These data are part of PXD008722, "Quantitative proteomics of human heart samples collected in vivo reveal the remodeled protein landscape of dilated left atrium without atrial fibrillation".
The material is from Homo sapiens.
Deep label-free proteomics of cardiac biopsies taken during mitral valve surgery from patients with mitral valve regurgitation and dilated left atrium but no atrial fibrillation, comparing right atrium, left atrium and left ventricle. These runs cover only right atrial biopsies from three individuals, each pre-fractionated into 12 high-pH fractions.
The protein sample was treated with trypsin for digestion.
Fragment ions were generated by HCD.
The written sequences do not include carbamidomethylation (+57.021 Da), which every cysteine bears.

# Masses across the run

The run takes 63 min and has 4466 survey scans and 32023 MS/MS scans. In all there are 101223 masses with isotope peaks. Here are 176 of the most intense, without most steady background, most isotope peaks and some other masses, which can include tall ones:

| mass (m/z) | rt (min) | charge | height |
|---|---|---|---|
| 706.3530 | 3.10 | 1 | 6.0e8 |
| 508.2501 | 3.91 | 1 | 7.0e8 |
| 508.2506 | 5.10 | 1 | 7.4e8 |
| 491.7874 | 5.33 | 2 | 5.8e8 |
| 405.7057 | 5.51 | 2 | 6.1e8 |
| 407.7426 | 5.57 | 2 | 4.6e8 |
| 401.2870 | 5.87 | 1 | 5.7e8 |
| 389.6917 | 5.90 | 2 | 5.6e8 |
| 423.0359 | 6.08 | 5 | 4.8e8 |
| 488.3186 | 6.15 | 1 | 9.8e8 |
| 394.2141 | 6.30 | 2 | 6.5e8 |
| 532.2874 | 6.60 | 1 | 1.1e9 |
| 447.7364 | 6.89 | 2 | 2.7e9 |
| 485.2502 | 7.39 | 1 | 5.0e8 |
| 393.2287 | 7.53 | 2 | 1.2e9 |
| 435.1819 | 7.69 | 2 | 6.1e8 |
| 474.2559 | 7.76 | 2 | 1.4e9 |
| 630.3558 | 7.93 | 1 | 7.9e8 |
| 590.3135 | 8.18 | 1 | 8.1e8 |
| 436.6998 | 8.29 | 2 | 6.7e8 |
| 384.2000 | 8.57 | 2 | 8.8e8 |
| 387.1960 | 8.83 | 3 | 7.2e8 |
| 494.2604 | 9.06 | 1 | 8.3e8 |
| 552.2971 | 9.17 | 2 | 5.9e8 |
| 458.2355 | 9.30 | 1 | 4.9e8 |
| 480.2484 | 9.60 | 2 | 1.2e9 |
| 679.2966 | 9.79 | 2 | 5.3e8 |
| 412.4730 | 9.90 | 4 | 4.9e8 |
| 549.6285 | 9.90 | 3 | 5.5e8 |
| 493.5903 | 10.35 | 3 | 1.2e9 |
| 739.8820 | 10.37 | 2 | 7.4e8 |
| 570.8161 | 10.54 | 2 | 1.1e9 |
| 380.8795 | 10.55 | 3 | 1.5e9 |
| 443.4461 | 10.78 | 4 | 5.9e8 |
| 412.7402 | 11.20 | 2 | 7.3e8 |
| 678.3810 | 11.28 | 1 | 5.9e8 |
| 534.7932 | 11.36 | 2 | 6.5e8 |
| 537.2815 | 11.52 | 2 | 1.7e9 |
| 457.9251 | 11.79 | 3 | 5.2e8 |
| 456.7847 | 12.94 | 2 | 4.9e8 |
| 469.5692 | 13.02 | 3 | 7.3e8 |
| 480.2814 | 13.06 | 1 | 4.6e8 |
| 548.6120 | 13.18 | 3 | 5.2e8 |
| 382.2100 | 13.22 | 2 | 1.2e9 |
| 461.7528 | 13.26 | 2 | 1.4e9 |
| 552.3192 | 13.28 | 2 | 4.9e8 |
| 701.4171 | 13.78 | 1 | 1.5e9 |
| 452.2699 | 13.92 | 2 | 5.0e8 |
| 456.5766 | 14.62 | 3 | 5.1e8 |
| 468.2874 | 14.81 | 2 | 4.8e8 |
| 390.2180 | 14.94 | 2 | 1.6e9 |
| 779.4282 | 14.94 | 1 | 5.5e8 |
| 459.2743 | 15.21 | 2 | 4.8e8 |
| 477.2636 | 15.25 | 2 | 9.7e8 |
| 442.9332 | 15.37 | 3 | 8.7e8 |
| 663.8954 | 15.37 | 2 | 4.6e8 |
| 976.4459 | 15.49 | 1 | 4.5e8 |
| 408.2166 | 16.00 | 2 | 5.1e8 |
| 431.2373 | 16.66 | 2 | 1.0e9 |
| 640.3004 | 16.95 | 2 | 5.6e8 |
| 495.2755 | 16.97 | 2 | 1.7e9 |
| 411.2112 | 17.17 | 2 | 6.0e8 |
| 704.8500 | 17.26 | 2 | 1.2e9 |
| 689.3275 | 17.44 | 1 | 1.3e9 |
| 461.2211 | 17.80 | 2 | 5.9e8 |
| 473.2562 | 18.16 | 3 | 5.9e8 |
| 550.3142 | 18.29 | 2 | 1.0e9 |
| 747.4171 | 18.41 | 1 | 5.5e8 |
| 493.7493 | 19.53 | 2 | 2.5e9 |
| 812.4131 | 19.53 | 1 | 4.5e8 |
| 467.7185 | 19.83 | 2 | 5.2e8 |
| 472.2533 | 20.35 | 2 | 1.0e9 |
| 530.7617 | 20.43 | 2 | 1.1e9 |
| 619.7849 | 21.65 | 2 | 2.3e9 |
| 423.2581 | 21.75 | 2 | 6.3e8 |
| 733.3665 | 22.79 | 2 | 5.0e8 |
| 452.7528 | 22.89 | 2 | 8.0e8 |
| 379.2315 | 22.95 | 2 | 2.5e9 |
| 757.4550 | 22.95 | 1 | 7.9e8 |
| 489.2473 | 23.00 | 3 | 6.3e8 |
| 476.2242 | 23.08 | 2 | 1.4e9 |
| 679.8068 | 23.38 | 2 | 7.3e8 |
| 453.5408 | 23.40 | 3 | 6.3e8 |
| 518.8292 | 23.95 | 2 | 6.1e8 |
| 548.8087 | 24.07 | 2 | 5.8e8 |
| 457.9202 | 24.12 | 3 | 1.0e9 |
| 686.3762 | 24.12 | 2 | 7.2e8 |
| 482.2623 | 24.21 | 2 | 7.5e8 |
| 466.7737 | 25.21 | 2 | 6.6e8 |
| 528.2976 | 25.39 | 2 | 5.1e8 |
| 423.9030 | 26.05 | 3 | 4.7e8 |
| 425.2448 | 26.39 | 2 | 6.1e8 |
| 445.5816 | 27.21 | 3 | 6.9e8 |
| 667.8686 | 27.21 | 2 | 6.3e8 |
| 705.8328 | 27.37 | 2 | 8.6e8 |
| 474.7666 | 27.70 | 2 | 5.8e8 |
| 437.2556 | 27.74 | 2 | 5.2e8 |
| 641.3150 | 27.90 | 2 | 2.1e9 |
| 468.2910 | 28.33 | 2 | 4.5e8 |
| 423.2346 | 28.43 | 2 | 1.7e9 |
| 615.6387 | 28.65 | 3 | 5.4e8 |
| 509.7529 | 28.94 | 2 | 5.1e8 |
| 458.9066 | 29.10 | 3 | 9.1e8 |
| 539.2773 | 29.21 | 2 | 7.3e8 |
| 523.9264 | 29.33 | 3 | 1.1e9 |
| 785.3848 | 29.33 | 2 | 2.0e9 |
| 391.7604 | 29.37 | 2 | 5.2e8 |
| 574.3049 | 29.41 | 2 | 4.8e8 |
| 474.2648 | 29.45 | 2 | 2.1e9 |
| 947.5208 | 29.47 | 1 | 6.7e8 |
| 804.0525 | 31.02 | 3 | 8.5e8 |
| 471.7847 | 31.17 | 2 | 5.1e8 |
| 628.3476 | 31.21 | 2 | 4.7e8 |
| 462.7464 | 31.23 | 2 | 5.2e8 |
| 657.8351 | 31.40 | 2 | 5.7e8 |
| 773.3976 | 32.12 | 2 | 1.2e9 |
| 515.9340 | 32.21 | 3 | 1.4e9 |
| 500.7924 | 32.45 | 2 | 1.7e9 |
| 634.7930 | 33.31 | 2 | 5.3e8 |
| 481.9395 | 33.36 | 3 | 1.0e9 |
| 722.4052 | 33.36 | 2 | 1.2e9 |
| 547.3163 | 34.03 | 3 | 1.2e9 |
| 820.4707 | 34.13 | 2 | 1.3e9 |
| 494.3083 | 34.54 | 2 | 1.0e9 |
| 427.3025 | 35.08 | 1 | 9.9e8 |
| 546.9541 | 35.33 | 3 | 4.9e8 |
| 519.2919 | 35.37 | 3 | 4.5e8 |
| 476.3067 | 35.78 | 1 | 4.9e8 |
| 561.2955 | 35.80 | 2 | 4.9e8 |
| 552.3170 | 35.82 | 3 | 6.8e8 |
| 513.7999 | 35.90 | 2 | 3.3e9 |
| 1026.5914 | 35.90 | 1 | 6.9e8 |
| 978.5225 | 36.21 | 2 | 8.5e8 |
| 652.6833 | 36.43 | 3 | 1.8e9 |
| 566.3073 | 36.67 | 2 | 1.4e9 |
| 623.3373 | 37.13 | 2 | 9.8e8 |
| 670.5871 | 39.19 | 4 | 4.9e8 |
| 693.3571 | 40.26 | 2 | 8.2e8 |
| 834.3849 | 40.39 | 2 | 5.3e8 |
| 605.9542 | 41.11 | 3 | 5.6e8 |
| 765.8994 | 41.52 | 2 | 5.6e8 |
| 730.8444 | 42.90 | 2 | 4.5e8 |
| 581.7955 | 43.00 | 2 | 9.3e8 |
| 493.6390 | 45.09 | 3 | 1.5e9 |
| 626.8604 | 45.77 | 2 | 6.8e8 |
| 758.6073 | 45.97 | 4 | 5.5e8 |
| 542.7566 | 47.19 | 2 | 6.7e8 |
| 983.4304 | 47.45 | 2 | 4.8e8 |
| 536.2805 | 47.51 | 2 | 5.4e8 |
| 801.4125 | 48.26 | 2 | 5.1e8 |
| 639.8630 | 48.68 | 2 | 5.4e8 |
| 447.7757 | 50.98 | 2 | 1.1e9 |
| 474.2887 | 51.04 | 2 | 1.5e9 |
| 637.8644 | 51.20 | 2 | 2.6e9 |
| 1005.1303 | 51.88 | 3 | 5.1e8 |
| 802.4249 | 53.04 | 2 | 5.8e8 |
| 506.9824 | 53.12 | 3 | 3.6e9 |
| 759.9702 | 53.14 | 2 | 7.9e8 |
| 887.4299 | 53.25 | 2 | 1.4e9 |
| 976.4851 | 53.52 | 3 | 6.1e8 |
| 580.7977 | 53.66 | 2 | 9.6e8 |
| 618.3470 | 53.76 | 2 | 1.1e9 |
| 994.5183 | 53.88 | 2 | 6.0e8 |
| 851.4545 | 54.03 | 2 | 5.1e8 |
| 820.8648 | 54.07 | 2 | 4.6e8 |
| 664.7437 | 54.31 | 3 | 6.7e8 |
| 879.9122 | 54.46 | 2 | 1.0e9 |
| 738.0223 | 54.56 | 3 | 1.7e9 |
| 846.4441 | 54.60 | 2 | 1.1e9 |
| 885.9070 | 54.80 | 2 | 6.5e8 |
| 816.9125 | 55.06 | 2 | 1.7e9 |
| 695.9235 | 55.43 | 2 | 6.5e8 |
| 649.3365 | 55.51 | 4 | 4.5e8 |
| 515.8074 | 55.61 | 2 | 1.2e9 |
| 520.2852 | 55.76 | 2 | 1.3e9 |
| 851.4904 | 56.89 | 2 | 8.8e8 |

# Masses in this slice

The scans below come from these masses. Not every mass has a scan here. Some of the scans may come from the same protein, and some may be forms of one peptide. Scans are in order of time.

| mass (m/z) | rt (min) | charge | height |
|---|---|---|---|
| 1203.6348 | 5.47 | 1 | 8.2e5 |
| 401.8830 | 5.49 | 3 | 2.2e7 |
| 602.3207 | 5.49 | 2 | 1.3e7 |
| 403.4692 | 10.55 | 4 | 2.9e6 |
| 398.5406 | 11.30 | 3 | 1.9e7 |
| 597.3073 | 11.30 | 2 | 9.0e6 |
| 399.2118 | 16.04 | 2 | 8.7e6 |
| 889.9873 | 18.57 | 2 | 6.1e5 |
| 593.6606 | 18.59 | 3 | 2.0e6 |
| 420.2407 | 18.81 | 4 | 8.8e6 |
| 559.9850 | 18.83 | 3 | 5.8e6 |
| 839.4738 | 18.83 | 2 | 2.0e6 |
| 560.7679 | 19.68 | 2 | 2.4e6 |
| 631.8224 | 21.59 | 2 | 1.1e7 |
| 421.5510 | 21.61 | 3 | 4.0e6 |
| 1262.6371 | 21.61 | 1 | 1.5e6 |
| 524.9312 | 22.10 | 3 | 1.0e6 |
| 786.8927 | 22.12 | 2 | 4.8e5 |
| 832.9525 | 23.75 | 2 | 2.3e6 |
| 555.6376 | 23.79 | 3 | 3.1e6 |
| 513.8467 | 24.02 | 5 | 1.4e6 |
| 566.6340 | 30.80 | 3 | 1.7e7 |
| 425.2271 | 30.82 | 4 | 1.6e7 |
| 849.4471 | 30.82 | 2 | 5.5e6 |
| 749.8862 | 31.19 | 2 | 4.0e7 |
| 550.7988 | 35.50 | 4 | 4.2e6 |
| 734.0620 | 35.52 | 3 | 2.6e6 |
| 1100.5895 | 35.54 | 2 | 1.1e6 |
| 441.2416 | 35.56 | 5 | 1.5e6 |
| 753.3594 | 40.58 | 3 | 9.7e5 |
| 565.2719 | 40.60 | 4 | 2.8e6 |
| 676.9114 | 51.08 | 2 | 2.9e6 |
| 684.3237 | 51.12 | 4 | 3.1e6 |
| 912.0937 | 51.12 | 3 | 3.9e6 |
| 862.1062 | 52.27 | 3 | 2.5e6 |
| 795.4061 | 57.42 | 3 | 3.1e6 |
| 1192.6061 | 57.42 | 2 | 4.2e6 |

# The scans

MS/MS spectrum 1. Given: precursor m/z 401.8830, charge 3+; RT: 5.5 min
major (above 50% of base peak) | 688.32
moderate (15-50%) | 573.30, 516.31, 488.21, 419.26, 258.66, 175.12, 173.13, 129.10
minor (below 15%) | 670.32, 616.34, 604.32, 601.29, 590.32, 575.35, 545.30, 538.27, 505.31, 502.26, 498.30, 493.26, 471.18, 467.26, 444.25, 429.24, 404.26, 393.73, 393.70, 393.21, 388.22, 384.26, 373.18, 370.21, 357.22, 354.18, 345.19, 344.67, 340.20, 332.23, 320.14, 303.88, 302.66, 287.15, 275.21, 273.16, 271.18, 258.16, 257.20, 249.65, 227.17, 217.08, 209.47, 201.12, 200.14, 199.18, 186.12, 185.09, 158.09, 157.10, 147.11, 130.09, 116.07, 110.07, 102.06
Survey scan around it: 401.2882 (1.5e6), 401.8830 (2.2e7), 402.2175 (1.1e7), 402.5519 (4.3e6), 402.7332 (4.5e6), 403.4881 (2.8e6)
First choice: SLRSEDPSGKK 0.99
Labelled peaks:
102.06  Imm-E
129.10  y_1-H2O
130.09  y_1-NH3
147.11  y_1
157.10  int(PS-CO)
173.13  a_2
185.09  int(PS)
186.12  int(GK)
201.12  b_2
217.08  int(SE)
249.65  y_5-H2O^2
257.20  y_2-H2O
258.66  y_5^2
273.16  int(SGK)
275.21  y_2
287.15  b_5^2
332.23  y_3
340.20  b_3-NH3
344.67  b_6^2
357.22  b_3
370.21  int(PSGK)
373.18  int(RSE)
419.26  y_4
444.25  b_4
488.21  int(RSED)
493.26  y_9-H2O^2
498.30  y_5-H2O
502.26  y_9^2
516.31  y_5
545.30  a_5
573.30  b_5
670.32  b_6-H2O
688.32  b_6

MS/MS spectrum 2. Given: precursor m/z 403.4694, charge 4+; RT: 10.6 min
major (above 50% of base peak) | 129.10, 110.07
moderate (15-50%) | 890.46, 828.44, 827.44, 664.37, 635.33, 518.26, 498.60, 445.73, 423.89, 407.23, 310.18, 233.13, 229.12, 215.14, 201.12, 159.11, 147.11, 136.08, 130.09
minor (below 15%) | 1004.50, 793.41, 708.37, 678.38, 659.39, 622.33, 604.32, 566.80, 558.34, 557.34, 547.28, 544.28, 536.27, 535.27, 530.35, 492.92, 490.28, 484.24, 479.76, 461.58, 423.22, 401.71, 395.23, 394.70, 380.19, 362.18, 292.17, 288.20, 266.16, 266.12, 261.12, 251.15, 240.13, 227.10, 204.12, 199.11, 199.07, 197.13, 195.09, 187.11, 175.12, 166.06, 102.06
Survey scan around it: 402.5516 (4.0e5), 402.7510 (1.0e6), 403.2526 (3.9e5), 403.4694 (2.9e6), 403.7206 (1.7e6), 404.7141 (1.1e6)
First choice: VELHKNPEKEPYK 0.99
Labelled peaks:
102.06  Imm-E
110.07  Imm-H
129.10  y_1-H2O
130.09  y_1-NH3
136.08  Imm-Y
147.11  y_1
199.11  int(PE-CO)
201.12  a_2
204.12  y_3^2
227.10  int(PE)
229.12  b_2
233.13  int(PY-CO)
240.13  b_4^2
251.15  int(LH)
261.12  int(PY)
266.16  int(HK)
292.17  y_2-H2O
310.18  y_2
362.18  int(ELH-H2O)
380.19  int(ELH)
407.23  y_3
423.89  y_10^3
445.73  y_7^2
461.58  y_11^3
484.24  int(PEKE)
518.26  y_4-H2O
536.27  y_4
566.80  y_9^2
635.33  y_10^2
664.37  y_5
793.41  y_6
890.46  y_7
1004.50  y_8

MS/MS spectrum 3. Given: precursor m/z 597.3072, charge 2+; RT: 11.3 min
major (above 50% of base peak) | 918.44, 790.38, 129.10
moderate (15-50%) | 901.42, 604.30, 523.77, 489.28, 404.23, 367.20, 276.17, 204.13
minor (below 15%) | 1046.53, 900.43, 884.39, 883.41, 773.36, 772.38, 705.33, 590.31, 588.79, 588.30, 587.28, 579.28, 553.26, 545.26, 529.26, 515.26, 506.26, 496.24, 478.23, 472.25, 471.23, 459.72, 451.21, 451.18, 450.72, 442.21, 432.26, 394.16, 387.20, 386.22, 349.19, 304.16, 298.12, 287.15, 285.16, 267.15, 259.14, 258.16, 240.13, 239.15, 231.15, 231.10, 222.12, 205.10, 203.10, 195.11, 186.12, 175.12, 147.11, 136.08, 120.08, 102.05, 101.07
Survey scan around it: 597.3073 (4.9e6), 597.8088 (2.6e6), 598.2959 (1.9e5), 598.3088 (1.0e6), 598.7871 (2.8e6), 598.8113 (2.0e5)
First choice: FKQWN[+0.9840]GKER 0.99
Labelled peaks:
101.07  Imm-Q
120.08  Imm-F
175.12  y_1
186.12  int(GK)
258.16  b_2-H2O
259.14  b_2-NH3
276.17  b_2
304.16  y_2
386.22  b_3-H2O
387.20  b_3-NH3
404.23  b_3
432.26  y_3
450.72  y_7-H2O^2
451.21  y_7-NH3^2
459.72  y_7^2
472.25  y_4-NH3
489.28  y_4
515.26  y_8-NH3^2
523.77  y_8^2
587.28  y_5-NH3
588.30  precursor-H2O^2
588.79  precursor-NH3^2
590.31  b_4
604.30  y_5
705.33  b_5
772.38  y_6-H2O
773.36  y_6-NH3
790.38  y_6
900.43  y_7-H2O
901.42  y_7-NH3
918.44  y_7
1046.53  y_8

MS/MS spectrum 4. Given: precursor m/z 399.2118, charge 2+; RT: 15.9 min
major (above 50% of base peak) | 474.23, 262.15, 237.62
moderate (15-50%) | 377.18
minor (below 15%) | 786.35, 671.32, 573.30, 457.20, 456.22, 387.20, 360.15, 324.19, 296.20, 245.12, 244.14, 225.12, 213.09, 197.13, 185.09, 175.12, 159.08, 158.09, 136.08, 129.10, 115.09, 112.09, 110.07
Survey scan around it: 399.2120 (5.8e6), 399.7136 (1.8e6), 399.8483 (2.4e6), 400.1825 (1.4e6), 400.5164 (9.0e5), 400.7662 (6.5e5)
First choice: [-17.0265]-QIVDSPR 0.80
Labelled peaks:
112.09  Imm-R-NH3
158.09  y_1-NH3
175.12  y_1
185.09  int(SP)
197.13  a_2
225.12  b_2
237.62  y_4^2
296.20  a_3
324.19  b_3
456.22  y_4-H2O
457.20  y_4-NH3
474.23  y_4
573.30  y_5

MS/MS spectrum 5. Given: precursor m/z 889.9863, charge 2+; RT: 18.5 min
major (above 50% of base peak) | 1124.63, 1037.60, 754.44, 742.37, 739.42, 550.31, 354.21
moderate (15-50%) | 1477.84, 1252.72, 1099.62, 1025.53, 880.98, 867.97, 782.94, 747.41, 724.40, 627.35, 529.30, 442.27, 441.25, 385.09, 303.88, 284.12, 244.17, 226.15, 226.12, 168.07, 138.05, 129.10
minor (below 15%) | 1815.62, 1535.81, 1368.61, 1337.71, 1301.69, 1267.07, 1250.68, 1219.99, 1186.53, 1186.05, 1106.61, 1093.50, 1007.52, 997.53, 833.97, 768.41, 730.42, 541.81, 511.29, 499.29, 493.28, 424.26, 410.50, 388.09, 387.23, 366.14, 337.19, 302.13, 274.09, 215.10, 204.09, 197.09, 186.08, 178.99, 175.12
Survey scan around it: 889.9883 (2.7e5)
First choice: [+42.0106]-ATSPQKSPSVPKSPTPK 0.99
Labelled peaks:
129.10  y_1-H2O
197.09  b_2-H2O
215.10  b_2
226.12  int(PQ)
226.15  y_2-H2O
244.17  y_2
284.12  b_3-H2O
302.13  b_3
354.21  int(PQK)
424.26  y_4-H2O
441.25  int(SPQK)
442.27  y_4
511.29  y_5-H2O
529.30  y_5
730.42  y_14-H2O^2
739.42  y_14^2
742.37  b_7
754.44  y_7
768.41  b_15^2
782.94  y_15^2
880.98  precursor-H2O^2
997.53  a_10
1007.52  b_10-H2O
1025.53  b_10
1037.60  y_10
1106.61  y_11-H2O
1124.63  y_11
1250.68  b_12
1252.72  y_12
1337.71  b_13
1477.84  y_14
1535.81  b_15

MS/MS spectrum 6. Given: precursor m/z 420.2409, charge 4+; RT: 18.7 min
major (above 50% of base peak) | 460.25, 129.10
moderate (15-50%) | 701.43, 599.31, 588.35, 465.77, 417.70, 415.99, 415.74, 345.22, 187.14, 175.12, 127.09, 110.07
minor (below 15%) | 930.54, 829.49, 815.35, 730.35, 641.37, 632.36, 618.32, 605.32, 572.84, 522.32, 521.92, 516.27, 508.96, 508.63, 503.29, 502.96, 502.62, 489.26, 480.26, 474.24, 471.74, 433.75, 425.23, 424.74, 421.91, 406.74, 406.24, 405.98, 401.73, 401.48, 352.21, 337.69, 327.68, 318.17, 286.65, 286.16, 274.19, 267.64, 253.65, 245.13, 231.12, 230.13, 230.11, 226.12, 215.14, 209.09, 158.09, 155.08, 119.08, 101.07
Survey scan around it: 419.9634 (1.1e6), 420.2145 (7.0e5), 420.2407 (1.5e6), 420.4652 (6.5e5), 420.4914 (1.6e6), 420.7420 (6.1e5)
First choice: GPNKHTLTQIKDAVR 0.99
Labelled peaks:
101.07  Imm-Q
110.07  Imm-H
127.09  a_2
155.08  b_2
158.09  y_1-NH3
175.12  y_1
187.14  int(TL-CO)
215.14  int(TL)
230.11  int(TQ)
267.64  b_5^2
274.19  y_2
286.16  y_5-NH3^2
318.17  b_6^2
345.22  y_3
405.98  y_14^4
406.24  y_7-H2O^2
406.74  y_7-NH3^2
415.74  precursor-H2O^4
415.99  precursor-NH3^4
425.23  b_8^2
460.25  y_4
465.77  y_8^2
480.26  b_9-H2O^2
489.26  b_9^2
508.63  y_13^3
508.96  y_13^3 iso1
516.27  b_5-H2O
522.32  y_9^2
572.84  y_10^2
588.35  y_5
632.36  y_11-H2O^2
641.37  y_11^2
701.43  y_6
829.49  y_7
930.54  y_8

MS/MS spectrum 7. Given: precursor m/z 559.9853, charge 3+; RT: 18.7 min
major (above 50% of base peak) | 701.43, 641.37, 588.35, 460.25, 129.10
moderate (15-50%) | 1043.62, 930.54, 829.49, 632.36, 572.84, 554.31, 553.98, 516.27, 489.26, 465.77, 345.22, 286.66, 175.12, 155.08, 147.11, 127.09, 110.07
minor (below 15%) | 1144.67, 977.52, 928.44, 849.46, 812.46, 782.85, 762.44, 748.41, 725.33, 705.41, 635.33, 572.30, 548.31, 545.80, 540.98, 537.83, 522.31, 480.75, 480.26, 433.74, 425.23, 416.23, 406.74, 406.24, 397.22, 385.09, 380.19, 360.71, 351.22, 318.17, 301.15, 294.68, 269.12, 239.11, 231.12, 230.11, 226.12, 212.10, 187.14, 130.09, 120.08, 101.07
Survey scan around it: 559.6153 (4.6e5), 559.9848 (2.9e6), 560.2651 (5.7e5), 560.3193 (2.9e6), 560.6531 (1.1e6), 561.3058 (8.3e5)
Same neutral mass as scan 6, in a different charge state and at about the same time. Recurring here: scan 6's y_5, y_6, y_7, y_8, y_8^2, y_9^2, y_10^2 and y_11^2.
First choice: GPNKHTLTQIKDAVR 0.99
Labelled peaks:
101.07  Imm-Q
110.07  Imm-H
127.09  a_2
155.08  b_2
175.12  y_1
212.10  int(PN)
230.11  int(TQ)
239.11  int(HT)
269.12  b_3
294.68  y_5^2
318.17  b_6^2
345.22  y_3
351.22  y_6^2
380.19  b_4-NH3
397.22  b_4
406.24  y_7-H2O^2
406.74  y_7-NH3^2
416.23  b_8-H2O^2
425.23  b_8^2
460.25  y_4
465.77  y_8^2
480.26  b_9-H2O^2
480.75  b_9-NH3^2
489.26  b_9^2
516.27  b_5-H2O
522.31  y_9^2
540.98  y_14^3
545.80  b_10^2
553.98  precursor-H2O^3
554.31  precursor-NH3^3
572.84  y_10^2
588.35  y_5
632.36  y_11-H2O^2
635.33  b_6
641.37  y_11^2
701.43  y_6
705.41  y_12^2
748.41  b_7
762.44  y_13^2
812.46  y_7-NH3
829.49  y_7
849.46  b_8
930.54  y_8
977.52  b_9
1043.62  y_9
1144.67  y_10

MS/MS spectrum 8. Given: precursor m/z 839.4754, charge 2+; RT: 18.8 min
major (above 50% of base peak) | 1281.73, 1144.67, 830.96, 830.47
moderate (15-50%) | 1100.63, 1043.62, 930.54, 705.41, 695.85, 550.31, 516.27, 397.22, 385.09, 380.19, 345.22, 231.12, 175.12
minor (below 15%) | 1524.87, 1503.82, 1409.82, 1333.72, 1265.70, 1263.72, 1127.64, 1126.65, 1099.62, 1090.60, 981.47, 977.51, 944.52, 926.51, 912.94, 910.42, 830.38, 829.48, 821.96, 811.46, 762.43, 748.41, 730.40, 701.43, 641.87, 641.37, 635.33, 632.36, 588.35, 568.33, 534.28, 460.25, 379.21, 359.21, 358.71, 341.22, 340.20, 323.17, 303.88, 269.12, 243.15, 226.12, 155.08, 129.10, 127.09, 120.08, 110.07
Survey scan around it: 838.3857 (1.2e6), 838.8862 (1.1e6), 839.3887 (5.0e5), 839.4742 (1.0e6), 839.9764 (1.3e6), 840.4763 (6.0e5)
Same neutral mass as scan 6, at another charge and at about the same time. The peaks in common include scan 6's y_1, y_3, y_4, y_5, y_6, y_7, y_8 and y_11^2.
First choice: GPNKHTLTQIKDAVR 0.99
Labelled peaks:
110.07  Imm-H
127.09  a_2
155.08  b_2
175.12  y_1
243.15  int(NK)
269.12  b_3
340.20  int(PNK)
345.22  y_3
379.21  b_4-H2O
380.19  b_4-NH3
397.22  b_4
460.25  y_4
516.27  b_5-H2O
534.28  b_5
588.35  y_5
632.36  y_11-H2O^2
635.33  b_6
641.37  y_11^2
641.87  y_11^2 iso1
701.43  y_6
705.41  y_12^2
730.40  b_7-H2O
748.41  b_7
762.43  y_13^2
829.48  y_7
830.47  precursor-H2O^2
830.96  precursor-NH3^2
930.54  y_8
977.51  b_9
1043.62  y_9
1090.60  b_10
1126.65  y_10-H2O
1127.64  y_10-NH3
1144.67  y_10
1263.72  y_11-H2O
1281.73  y_11
1333.72  b_12
1409.82  y_12
1503.82  b_14

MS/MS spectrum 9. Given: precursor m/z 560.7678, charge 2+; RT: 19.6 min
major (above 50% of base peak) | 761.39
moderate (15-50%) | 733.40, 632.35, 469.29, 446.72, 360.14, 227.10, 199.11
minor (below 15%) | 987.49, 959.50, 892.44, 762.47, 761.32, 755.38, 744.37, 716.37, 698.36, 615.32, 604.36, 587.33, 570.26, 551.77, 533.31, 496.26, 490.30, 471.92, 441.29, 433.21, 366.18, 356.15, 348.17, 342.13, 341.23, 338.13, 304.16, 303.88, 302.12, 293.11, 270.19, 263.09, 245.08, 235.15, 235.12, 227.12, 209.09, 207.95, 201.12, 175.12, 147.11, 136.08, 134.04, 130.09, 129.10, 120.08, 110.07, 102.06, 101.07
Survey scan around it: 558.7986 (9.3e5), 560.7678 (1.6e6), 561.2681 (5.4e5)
First choice: RLAQYEPED 0.99
Labelled peaks:
101.07  Imm-Q
102.06  Imm-E
134.04  y_1
136.08  Imm-Y
199.11  int(EP-CO)
209.09  int(EP-H2O)
227.10  int(EP)
235.15  b_4^2
245.08  y_2-H2O
263.09  y_2
270.19  b_2
293.11  int(YE)
338.13  int(EPE-H2O)
341.23  b_3
342.13  y_3-H2O
356.15  int(EPE)
360.14  y_3
441.29  a_4
469.29  b_4
604.36  a_5
615.32  b_5-NH3
632.35  b_5
733.40  a_6
744.37  b_6-NH3
761.39  b_6
959.50  a_8
987.49  b_8

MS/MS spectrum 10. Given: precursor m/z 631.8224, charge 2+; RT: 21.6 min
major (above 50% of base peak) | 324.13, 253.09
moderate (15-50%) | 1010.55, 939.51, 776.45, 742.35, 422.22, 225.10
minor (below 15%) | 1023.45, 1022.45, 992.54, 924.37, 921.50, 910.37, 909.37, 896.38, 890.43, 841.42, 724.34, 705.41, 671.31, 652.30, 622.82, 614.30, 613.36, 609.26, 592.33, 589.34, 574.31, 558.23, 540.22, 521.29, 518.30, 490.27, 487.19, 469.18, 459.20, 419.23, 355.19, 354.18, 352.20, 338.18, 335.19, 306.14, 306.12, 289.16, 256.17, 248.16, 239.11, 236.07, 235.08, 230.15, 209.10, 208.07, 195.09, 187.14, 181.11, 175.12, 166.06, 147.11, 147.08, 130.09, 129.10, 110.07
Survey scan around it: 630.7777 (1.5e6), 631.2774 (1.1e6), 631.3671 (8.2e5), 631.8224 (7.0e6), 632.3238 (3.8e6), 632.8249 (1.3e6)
First choice: DHAYALAVSSTK 0.99
Labelled peaks:
110.07  Imm-H
129.10  y_1-H2O
130.09  y_1-NH3
147.11  y_1
181.11  int(HA-CO)
209.10  int(HA)
225.10  a_2
230.15  y_2-H2O
235.08  b_2-H2O
248.16  y_2
253.09  b_2
256.17  int(ALA)
306.12  b_3-H2O
306.14  int(AYA)
324.13  b_3
335.19  y_3
419.23  int(AYAL)
422.22  y_4
459.20  a_4
469.18  b_4-H2O
487.19  b_4
521.29  y_5
540.22  b_5-H2O
558.23  b_5
574.31  y_11^2
592.33  y_6
622.82  precursor-H2O^2
671.31  b_6
705.41  y_7
724.34  b_7-H2O
742.35  b_7
776.45  y_8
841.42  b_8
921.50  y_9-H2O
939.51  y_9
992.54  y_10-H2O
1010.55  y_10

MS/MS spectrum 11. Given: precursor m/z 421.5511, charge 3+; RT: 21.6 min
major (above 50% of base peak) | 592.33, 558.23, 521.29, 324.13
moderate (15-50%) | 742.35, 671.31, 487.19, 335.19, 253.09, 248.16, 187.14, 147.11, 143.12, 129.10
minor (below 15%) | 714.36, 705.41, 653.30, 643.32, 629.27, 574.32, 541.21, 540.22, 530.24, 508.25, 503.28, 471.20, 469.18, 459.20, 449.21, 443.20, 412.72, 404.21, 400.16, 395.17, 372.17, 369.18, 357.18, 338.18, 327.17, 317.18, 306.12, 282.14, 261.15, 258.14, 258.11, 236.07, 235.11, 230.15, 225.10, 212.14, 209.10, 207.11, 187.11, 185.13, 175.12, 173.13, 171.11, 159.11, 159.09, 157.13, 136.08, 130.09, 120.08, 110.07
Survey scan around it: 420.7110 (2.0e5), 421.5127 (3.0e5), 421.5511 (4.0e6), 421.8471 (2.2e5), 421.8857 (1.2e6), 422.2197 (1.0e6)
Same neutral mass as scan 10, at another charge and at about the same time. Recurring here: scan 10's b_6, b_7, y_1, y_2, y_3, y_5, y_6 and y_7.
First choice: DHAYALAVSSTK 0.99
Labelled peaks:
110.07  Imm-H
129.10  y_1-H2O
130.09  y_1-NH3
136.08  Imm-Y
143.12  int(AV-CO)
147.11  y_1
157.13  int(AL-CO)
159.11  int(VS-CO)
171.11  int(AV)
185.13  int(AL)
187.11  int(VS)
207.11  int(AY-CO)
209.10  int(HA)
225.10  a_2
230.15  y_2-H2O
235.11  int(AY)
248.16  y_2
253.09  b_2
258.14  int(AVS)
261.15  y_5^2
306.12  b_3-H2O
317.18  y_3-H2O
324.13  b_3
335.19  y_3
372.17  int(HAY)
404.21  y_4-H2O
443.20  int(HAYA)
459.20  a_4
469.18  b_4-H2O
487.19  b_4
503.28  y_5-H2O
508.25  b_10^2
521.29  y_5
530.24  a_5
540.22  b_5-H2O
558.23  b_5
592.33  y_6
643.32  a_6
653.30  b_6-H2O
671.31  b_6
705.41  y_7
714.36  a_7
742.35  b_7

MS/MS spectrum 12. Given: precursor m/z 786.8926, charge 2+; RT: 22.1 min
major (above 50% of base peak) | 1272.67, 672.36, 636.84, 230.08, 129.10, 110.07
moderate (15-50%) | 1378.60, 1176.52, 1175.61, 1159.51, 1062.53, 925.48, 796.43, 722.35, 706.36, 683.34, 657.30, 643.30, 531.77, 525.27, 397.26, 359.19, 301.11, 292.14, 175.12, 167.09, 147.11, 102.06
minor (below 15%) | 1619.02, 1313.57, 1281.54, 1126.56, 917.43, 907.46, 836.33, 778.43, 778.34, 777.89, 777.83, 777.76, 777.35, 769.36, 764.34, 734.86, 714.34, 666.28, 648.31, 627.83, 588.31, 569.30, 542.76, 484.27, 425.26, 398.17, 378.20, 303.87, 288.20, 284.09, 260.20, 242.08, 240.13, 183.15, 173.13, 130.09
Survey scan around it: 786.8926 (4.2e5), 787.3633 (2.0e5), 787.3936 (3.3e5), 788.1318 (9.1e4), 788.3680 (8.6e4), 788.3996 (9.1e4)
First choice: NDAPLHEINGDHLK 0.99
Labelled peaks:
102.06  Imm-E
110.07  Imm-H
129.10  y_1-H2O
130.09  y_1-NH3
147.11  y_1
230.08  b_2
260.20  y_2
284.09  b_3-NH3
301.11  b_3
397.26  y_3
398.17  b_4
531.77  y_9^2
569.30  y_5
588.31  y_10^2
627.83  y_11-H2O^2
636.84  y_11^2
648.31  b_6
657.30  b_12^2
672.36  y_12^2
683.34  y_6
777.35  b_7
777.89  precursor-H2O^2
796.43  y_7
907.46  y_8-H2O
925.48  y_8
1062.53  y_9
1175.61  y_10
1176.52  b_11
1272.67  y_11

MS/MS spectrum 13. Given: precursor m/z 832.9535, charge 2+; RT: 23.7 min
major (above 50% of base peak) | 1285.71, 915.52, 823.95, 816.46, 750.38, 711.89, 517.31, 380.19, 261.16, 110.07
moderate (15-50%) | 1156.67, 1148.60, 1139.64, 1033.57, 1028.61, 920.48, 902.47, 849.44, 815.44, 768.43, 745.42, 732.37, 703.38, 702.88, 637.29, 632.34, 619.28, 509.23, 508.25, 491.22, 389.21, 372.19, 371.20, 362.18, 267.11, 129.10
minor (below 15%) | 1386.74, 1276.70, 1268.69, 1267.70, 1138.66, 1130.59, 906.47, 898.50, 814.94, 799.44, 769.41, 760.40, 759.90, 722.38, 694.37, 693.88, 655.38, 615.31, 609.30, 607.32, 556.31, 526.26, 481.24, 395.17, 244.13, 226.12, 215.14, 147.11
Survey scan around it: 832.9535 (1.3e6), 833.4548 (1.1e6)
First choice: ELHEQLVALDKQNK 0.99
Labelled peaks:
110.07  Imm-H
129.10  y_1-H2O
147.11  y_1
215.14  a_2
244.13  y_2-NH3
261.16  y_2
267.11  int(HE)
362.18  b_3-H2O
371.20  y_3-H2O
372.19  y_3-NH3
380.19  b_3
389.21  y_3
395.17  int(HEQ)
481.24  a_4
491.22  b_4-H2O
508.25  int(LHEQ)
509.23  b_4
517.31  y_4
609.30  a_5
615.31  y_5-NH3
619.28  b_5-H2O
632.34  y_5
637.29  b_5
693.88  b_12-H2O^2
694.37  b_12-NH3^2
702.88  b_12^2
703.38  y_12-NH3^2
711.89  y_12^2
722.38  a_6
732.37  b_6-H2O
745.42  y_6
750.38  b_6
759.90  b_13^2
760.40  b_13^2 iso1
768.43  y_13^2
799.44  y_7-NH3
816.46  y_7
823.95  precursor-H2O^2
849.44  b_7
898.50  y_8-NH3
902.47  b_8-H2O
915.52  y_8
920.48  b_8
1028.61  y_9
1033.57  b_9
1130.59  b_10-H2O
1138.66  y_10-H2O
1139.64  y_10-NH3
1148.60  b_10
1156.67  y_10
1267.70  y_11-H2O
1268.69  y_11-NH3
1276.70  b_11
1285.71  y_11
1386.74  b_12-H2O

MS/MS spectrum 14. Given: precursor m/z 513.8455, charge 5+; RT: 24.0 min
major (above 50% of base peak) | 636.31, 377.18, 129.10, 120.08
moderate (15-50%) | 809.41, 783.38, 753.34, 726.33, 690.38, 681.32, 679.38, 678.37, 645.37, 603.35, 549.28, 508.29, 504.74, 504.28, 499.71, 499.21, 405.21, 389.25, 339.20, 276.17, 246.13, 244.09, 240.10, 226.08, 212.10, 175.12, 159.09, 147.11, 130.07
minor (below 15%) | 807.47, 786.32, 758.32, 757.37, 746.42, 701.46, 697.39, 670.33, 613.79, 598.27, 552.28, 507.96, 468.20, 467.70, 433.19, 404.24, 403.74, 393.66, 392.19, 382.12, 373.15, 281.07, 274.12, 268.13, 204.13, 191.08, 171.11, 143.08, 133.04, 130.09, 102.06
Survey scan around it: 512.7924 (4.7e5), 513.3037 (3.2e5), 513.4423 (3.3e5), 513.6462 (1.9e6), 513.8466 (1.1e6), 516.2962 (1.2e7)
First choice: none found

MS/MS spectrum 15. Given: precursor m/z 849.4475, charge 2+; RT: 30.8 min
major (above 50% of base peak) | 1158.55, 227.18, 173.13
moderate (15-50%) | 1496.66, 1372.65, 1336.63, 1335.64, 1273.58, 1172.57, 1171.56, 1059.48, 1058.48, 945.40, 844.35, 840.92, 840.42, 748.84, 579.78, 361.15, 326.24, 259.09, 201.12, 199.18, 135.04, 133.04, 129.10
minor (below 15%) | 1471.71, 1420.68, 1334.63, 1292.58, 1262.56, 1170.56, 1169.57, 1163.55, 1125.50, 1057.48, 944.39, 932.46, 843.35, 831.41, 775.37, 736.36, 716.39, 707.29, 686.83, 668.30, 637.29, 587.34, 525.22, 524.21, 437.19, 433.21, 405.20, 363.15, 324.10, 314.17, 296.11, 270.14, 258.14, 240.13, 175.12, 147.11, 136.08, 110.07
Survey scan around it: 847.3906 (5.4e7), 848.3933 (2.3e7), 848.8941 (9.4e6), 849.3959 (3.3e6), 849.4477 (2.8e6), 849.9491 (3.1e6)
First choice: LLVVDPETDEHFKR 0.99
Labelled peaks:
110.07  Imm-H
175.12  y_1
199.18  a_2
227.18  b_2
314.17  int(VVD)
326.24  b_3
579.78  y_9^2
587.34  y_4
637.29  y_10^2
686.83  y_11^2
716.39  y_5
736.36  y_12^2
831.41  y_6
932.46  y_7
1158.55  y_9
1273.58  y_10
1372.65  y_11
1471.71  y_12

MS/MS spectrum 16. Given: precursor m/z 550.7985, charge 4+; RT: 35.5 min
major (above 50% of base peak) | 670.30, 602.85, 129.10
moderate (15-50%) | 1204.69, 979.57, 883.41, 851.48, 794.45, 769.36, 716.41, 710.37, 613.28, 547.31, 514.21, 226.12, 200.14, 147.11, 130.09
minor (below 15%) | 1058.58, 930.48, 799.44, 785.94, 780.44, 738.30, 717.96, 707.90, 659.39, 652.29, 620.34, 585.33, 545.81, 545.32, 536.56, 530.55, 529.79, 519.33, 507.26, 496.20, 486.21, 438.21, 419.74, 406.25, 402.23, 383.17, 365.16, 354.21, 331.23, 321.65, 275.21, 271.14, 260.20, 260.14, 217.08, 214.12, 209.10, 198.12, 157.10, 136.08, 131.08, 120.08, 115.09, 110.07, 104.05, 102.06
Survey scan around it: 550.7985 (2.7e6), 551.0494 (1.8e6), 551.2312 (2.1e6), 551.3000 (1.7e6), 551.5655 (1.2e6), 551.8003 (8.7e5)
First choice: AHSSMVGVNLPQKAGGFLMKK 0.99
Labelled peaks:
104.05  Imm-M
110.07  Imm-H
120.08  Imm-F
129.10  y_1-H2O
130.09  y_1-NH3
147.11  y_1
157.10  int(VG)
198.12  int(PQ-CO)
200.14  int(KA)
209.10  b_2
214.12  int(VN)
226.12  int(PQ)
260.14  int(MK)
271.14  int(GVN)
275.21  y_2
354.21  int(PQK)
365.16  b_4-H2O
383.17  b_4
402.23  y_11^3
406.25  y_3
486.21  a_5
496.20  b_5-H2O
514.21  b_5
519.33  y_4
545.81  y_10-NH3^2
602.85  y_11^2
613.28  b_6
652.29  b_7-H2O
659.39  y_12^2
670.30  b_7
707.90  y_13-NH3^2
716.41  y_13^2
769.36  b_8
780.44  y_7
785.94  y_15-NH3^2
794.45  y_15^2
851.48  y_8
883.41  b_9
979.57  y_9
1204.69  y_11

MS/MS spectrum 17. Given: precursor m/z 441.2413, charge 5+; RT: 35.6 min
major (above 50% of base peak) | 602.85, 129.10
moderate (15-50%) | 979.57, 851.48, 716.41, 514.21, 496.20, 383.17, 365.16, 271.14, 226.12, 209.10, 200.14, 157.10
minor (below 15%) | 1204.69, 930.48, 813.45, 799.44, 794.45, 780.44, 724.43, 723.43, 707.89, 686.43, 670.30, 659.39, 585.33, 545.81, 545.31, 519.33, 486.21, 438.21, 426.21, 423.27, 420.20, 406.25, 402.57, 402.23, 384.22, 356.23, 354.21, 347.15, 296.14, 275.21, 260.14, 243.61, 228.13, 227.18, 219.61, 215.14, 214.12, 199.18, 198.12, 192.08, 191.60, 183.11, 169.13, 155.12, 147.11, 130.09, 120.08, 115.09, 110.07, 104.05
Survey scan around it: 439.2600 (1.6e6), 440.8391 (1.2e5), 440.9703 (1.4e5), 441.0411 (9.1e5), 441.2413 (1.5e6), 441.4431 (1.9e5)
First choice: AHSSMVGVNLPQKAGGFLMKK isolated at M+2 0.99
Labelled peaks:
104.05  Imm-M
110.07  Imm-H
120.08  Imm-F
129.10  y_1-H2O
130.09  y_1-NH3
147.11  y_1
157.10  int(VG)
198.12  int(PQ-CO)
200.14  int(KA)
209.10  b_2
214.12  int(VN)
226.12  int(PQ)
228.13  int(NL)
260.14  int(MK)
271.14  int(GVN)
275.21  y_2
296.14  b_3
354.21  int(PQK)
365.16  b_4-H2O
383.17  b_4
384.22  int(GVNL)
402.23  y_11^3
402.57  y_11^3 iso1
406.25  y_3
486.21  a_5
496.20  b_5-H2O
514.21  b_5
519.33  y_4
545.81  y_10-NH3^2
602.85  y_11^2
659.39  y_12^2
670.30  b_7
707.89  y_13-NH3^2
716.41  y_13^2
723.43  y_6
724.43  y_6 iso1
780.44  y_7
794.45  y_15^2
851.48  y_8
979.57  y_9
1204.69  y_11

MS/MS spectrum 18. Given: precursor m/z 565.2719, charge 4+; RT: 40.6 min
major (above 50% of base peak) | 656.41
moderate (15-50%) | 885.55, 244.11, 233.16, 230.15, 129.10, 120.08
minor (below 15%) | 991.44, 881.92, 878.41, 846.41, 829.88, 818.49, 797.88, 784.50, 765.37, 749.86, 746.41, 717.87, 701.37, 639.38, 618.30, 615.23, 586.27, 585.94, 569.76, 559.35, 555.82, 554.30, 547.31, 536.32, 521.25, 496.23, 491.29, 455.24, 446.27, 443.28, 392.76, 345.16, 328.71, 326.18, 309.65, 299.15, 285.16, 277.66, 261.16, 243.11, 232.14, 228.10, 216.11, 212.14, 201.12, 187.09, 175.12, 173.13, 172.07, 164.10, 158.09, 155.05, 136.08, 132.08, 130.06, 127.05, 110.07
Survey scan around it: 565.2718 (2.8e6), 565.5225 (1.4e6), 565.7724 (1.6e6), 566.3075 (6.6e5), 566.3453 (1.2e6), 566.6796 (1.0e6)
First choice: FLGNAPCGHYTFKFPQAM[+15.9949]R 0.90
Labelled peaks:
110.07  Imm-H
120.08  Imm-F
136.08  Imm-Y
158.09  y_1-NH3
175.12  y_1
233.16  a_2
243.11  int(GNA)
261.16  b_2
277.66  y_5-CH4SO^2
285.16  int(LGN)
309.65  y_5^2
521.25  y_4
554.30  y_5-CH4SO
585.94  y_14^3
586.27  y_14^3 iso1
615.23  int(PCGHY)
618.30  y_5
701.37  y_6-CH4SO
717.87  y_12-CH4SO^2
749.86  y_12^2
765.37  y_6
797.88  y_13-CH4SO^2
829.88  y_13^2
846.41  y_14-CH4SO^2
878.41  y_14^2

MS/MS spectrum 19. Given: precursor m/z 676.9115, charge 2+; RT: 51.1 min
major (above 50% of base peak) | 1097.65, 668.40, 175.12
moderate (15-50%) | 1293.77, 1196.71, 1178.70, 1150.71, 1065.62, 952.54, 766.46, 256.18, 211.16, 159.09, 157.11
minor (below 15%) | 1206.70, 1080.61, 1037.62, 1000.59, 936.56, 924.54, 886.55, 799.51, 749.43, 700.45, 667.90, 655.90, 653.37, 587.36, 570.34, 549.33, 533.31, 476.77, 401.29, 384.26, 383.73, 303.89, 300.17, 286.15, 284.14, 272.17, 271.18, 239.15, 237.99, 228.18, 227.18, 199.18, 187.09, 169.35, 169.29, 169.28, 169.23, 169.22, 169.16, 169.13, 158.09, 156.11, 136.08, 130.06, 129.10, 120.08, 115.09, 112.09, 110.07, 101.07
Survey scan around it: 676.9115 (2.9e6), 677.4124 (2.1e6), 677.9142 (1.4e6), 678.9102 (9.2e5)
First choice: RVPNSVLWLLR 0.99
Labelled peaks:
112.09  Imm-R-NH3
157.11  y_1-H2O
158.09  y_1-NH3
159.09  Imm-W
175.12  y_1
199.18  int(LL-CO)
227.18  int(LL)
228.18  a_2
239.15  b_2-NH3
256.18  b_2
271.18  y_2-NH3
272.17  int(LW-CO)
300.17  int(LW)
383.73  b_7^2
384.26  y_3-NH3
401.29  y_3
476.77  b_8^2
533.31  b_9^2
549.33  y_9^2
570.34  y_4-NH3
587.36  y_4
653.37  b_6
667.90  precursor-H2O^2
668.40  precursor-NH3^2
700.45  y_5
749.43  b_7-NH3
766.46  b_7
799.51  y_6
886.55  y_7
924.54  a_8
952.54  b_8
1000.59  y_8
1037.62  a_9
1065.62  b_9
1080.61  y_9-NH3
1097.65  y_9
1150.71  a_10
1178.70  b_10
1196.71  y_10

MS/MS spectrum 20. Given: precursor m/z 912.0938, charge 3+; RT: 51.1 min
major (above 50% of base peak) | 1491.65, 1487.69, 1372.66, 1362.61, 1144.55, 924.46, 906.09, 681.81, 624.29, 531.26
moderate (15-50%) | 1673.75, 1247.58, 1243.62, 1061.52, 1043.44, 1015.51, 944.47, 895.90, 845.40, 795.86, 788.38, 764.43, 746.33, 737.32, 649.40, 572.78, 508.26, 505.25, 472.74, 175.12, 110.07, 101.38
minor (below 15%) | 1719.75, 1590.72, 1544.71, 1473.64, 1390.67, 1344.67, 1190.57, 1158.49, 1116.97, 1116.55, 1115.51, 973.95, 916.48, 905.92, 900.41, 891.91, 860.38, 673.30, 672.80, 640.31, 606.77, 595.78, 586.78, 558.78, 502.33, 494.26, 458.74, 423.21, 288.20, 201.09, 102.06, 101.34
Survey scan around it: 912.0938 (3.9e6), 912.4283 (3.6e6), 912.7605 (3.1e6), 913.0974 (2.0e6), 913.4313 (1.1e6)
First choice: GRQYPWGVAEVEN[+0.9840]GEHCDFTILR 0.99
Labelled peaks:
102.06  Imm-E
110.07  Imm-H
175.12  y_1
201.09  int(AE)
288.20  y_2
423.21  b_7^2
472.74  b_8^2
502.33  y_4
505.25  b_4
508.26  b_9^2
531.26  y_8^2
572.78  b_10^2
586.78  y_9-H2O^2
595.78  y_9^2
624.29  y_10^2
640.31  int(PWGVAE)
649.40  y_5
672.80  y_11-H2O^2
673.30  y_11-NH3^2
681.81  y_11^2
737.32  y_12-H2O^2
746.33  y_12^2
764.43  y_6
788.38  b_6
795.86  y_13^2
845.40  b_7
860.38  y_14^2
895.90  y_15^2
906.09  precursor-H2O^3
916.48  a_8
924.46  y_7
944.47  b_8
973.95  y_17^2
1015.51  b_9
1043.44  b_18^2
1061.52  y_8
1115.51  y_19^2
1116.97  b_19^2
1144.55  b_10
1158.49  b_20-H2O^2
1190.57  y_9
1243.62  b_11
1247.58  y_10
1344.67  a_12
1362.61  y_11
1372.66  b_12
1473.64  y_12-H2O
1487.69  b_13
1491.65  y_12
1544.71  b_14
1590.72  y_13
1673.75  b_15
1719.75  y_14

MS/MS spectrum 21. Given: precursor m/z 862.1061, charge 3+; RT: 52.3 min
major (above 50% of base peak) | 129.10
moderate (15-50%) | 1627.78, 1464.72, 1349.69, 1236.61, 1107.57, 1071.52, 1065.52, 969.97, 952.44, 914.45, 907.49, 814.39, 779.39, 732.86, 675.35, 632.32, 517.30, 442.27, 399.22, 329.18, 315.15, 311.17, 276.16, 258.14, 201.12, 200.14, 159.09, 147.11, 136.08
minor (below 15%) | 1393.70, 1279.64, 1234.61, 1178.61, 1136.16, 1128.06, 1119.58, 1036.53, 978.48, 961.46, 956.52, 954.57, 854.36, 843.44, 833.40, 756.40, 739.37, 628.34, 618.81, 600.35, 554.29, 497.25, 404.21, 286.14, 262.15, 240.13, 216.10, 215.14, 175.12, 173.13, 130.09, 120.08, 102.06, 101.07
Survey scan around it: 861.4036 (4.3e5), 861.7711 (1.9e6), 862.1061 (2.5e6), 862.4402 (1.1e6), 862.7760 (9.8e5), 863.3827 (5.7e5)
First choice: no peptide assigned

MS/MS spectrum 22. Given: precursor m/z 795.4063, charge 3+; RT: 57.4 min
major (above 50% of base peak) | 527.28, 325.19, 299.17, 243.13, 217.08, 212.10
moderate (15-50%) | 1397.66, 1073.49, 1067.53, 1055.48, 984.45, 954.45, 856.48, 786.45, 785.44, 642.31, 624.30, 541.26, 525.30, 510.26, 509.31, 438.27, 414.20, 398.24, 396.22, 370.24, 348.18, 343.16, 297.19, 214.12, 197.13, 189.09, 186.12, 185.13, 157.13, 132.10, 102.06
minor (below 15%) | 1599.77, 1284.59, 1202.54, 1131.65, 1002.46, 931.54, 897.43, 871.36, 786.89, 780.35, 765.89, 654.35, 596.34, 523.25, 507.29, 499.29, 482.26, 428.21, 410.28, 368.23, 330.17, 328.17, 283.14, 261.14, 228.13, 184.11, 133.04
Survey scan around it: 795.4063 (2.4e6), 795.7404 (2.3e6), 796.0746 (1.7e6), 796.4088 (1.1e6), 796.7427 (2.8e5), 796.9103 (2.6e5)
First choice: ALNVEPDGTGLTCSLAPNIISQ[+0.9840]L 0.98
Labelled peaks:
102.06  Imm-E
132.10  y_1
133.04  Imm-C(cam)
157.13  a_2
185.13  b_2
243.13  y_2-H2O
261.14  y_2
283.14  int(APN)
299.17  b_3
325.19  int(PNI)
330.17  y_3-H2O
343.16  int(NVE)
348.18  y_3
370.24  a_4
396.22  int(LAPN)
398.24  b_4
438.27  int(PNII)
499.29  a_5
510.26  b_5-NH3
525.30  int(PNIIS)
527.28  b_5
541.26  int(PDGTGL)
654.35  int(PNIISQ[+0.9840])
785.44  y_7
856.48  y_8
897.43  b_9
954.45  b_10
1067.53  b_11
1599.77  b_16

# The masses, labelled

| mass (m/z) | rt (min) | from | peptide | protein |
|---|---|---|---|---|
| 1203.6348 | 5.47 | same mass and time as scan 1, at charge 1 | SLRSEDPSGKK | COQ8A |
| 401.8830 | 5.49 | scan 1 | SLRSEDPSGKK | COQ8A |
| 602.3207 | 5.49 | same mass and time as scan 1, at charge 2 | SLRSEDPSGKK | COQ8A |
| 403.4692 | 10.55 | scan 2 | VELHKNPEKEPYK | KIFBP |
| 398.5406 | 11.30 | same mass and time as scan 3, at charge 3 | FKQWN[+0.9840]GKER | AIFM1 |
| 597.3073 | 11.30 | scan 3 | FKQWN[+0.9840]GKER | AIFM1 |
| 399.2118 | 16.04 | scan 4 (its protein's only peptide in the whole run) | [-17.0265]-QIVDSPR (uncertain) | MAGI1, if the peptide is right (rests on one peptide) |
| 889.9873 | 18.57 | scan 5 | [+42.0106]-ATSPQKSPSVPKSPTPK | PARVA |
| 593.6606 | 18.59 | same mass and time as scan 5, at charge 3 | [+42.0106]-ATSPQKSPSVPKSPTPK | PARVA |
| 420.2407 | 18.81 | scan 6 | GPNKHTLTQIKDAVR | CCT6A |
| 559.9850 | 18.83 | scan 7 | GPNKHTLTQIKDAVR | CCT6A |
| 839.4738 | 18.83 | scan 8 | GPNKHTLTQIKDAVR | CCT6A |
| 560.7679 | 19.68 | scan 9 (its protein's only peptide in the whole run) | RLAQYEPED | LZTFL1 (rests on one peptide) |
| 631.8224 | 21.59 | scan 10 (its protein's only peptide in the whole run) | DHAYALAVSSTK | OXSM (rests on one peptide) |
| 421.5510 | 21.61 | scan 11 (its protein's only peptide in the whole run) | DHAYALAVSSTK | OXSM (rests on one peptide) |
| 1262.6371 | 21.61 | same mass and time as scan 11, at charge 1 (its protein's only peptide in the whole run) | DHAYALAVSSTK | OXSM (rests on one peptide) |
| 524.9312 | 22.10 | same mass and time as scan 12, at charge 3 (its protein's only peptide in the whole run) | NDAPLHEINGDHLK | GPC4 (rests on one peptide) |
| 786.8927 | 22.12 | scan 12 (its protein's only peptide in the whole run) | NDAPLHEINGDHLK | GPC4 (rests on one peptide) |
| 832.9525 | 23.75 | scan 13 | ELHEQLVALDKQNK | CPT2 |
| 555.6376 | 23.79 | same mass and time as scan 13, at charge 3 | ELHEQLVALDKQNK | CPT2 |
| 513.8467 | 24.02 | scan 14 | unknown | - |
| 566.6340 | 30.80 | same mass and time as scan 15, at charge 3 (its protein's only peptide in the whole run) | LLVVDPETDEHFKR | NHERF2 (rests on one peptide) |
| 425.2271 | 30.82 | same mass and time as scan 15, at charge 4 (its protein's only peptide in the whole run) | LLVVDPETDEHFKR | NHERF2 (rests on one peptide) |
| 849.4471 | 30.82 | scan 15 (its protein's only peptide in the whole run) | LLVVDPETDEHFKR | NHERF2 (rests on one peptide) |
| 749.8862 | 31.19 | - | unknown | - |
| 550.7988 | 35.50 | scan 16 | AHSSMVGVNLPQKAGGFLMKK | PGK1 |
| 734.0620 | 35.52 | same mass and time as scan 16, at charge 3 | AHSSMVGVNLPQKAGGFLMKK | PGK1 |
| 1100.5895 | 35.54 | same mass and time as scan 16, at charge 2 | AHSSMVGVNLPQKAGGFLMKK | PGK1 |
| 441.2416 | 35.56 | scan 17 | AHSSMVGVNLPQKAGGFLMKK isolated at M+2 | PGK1 |
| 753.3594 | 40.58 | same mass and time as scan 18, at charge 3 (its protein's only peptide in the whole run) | FLGNAPCGHYTFKFPQAM[+15.9949]R | MRPL46 (rests on one peptide) |
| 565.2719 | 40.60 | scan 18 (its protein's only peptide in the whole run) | FLGNAPCGHYTFKFPQAM[+15.9949]R | MRPL46 (rests on one peptide) |
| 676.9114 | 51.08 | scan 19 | RVPNSVLWLLR | OGT |
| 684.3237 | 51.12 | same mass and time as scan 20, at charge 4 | GRQYPWGVAEVEN[+0.9840]GEHCDFTILR | SEPTIN7 |
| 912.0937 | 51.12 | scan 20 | GRQYPWGVAEVEN[+0.9840]GEHCDFTILR | SEPTIN7 |
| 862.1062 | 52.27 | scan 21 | unknown | - |
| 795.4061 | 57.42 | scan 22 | ALNVEPDGTGLTCSLAPNIISQ[+0.9840]L | PRDX5 |
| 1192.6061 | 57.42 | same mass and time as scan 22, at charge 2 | ALNVEPDGTGLTCSLAPNIISQ[+0.9840]L | PRDX5 |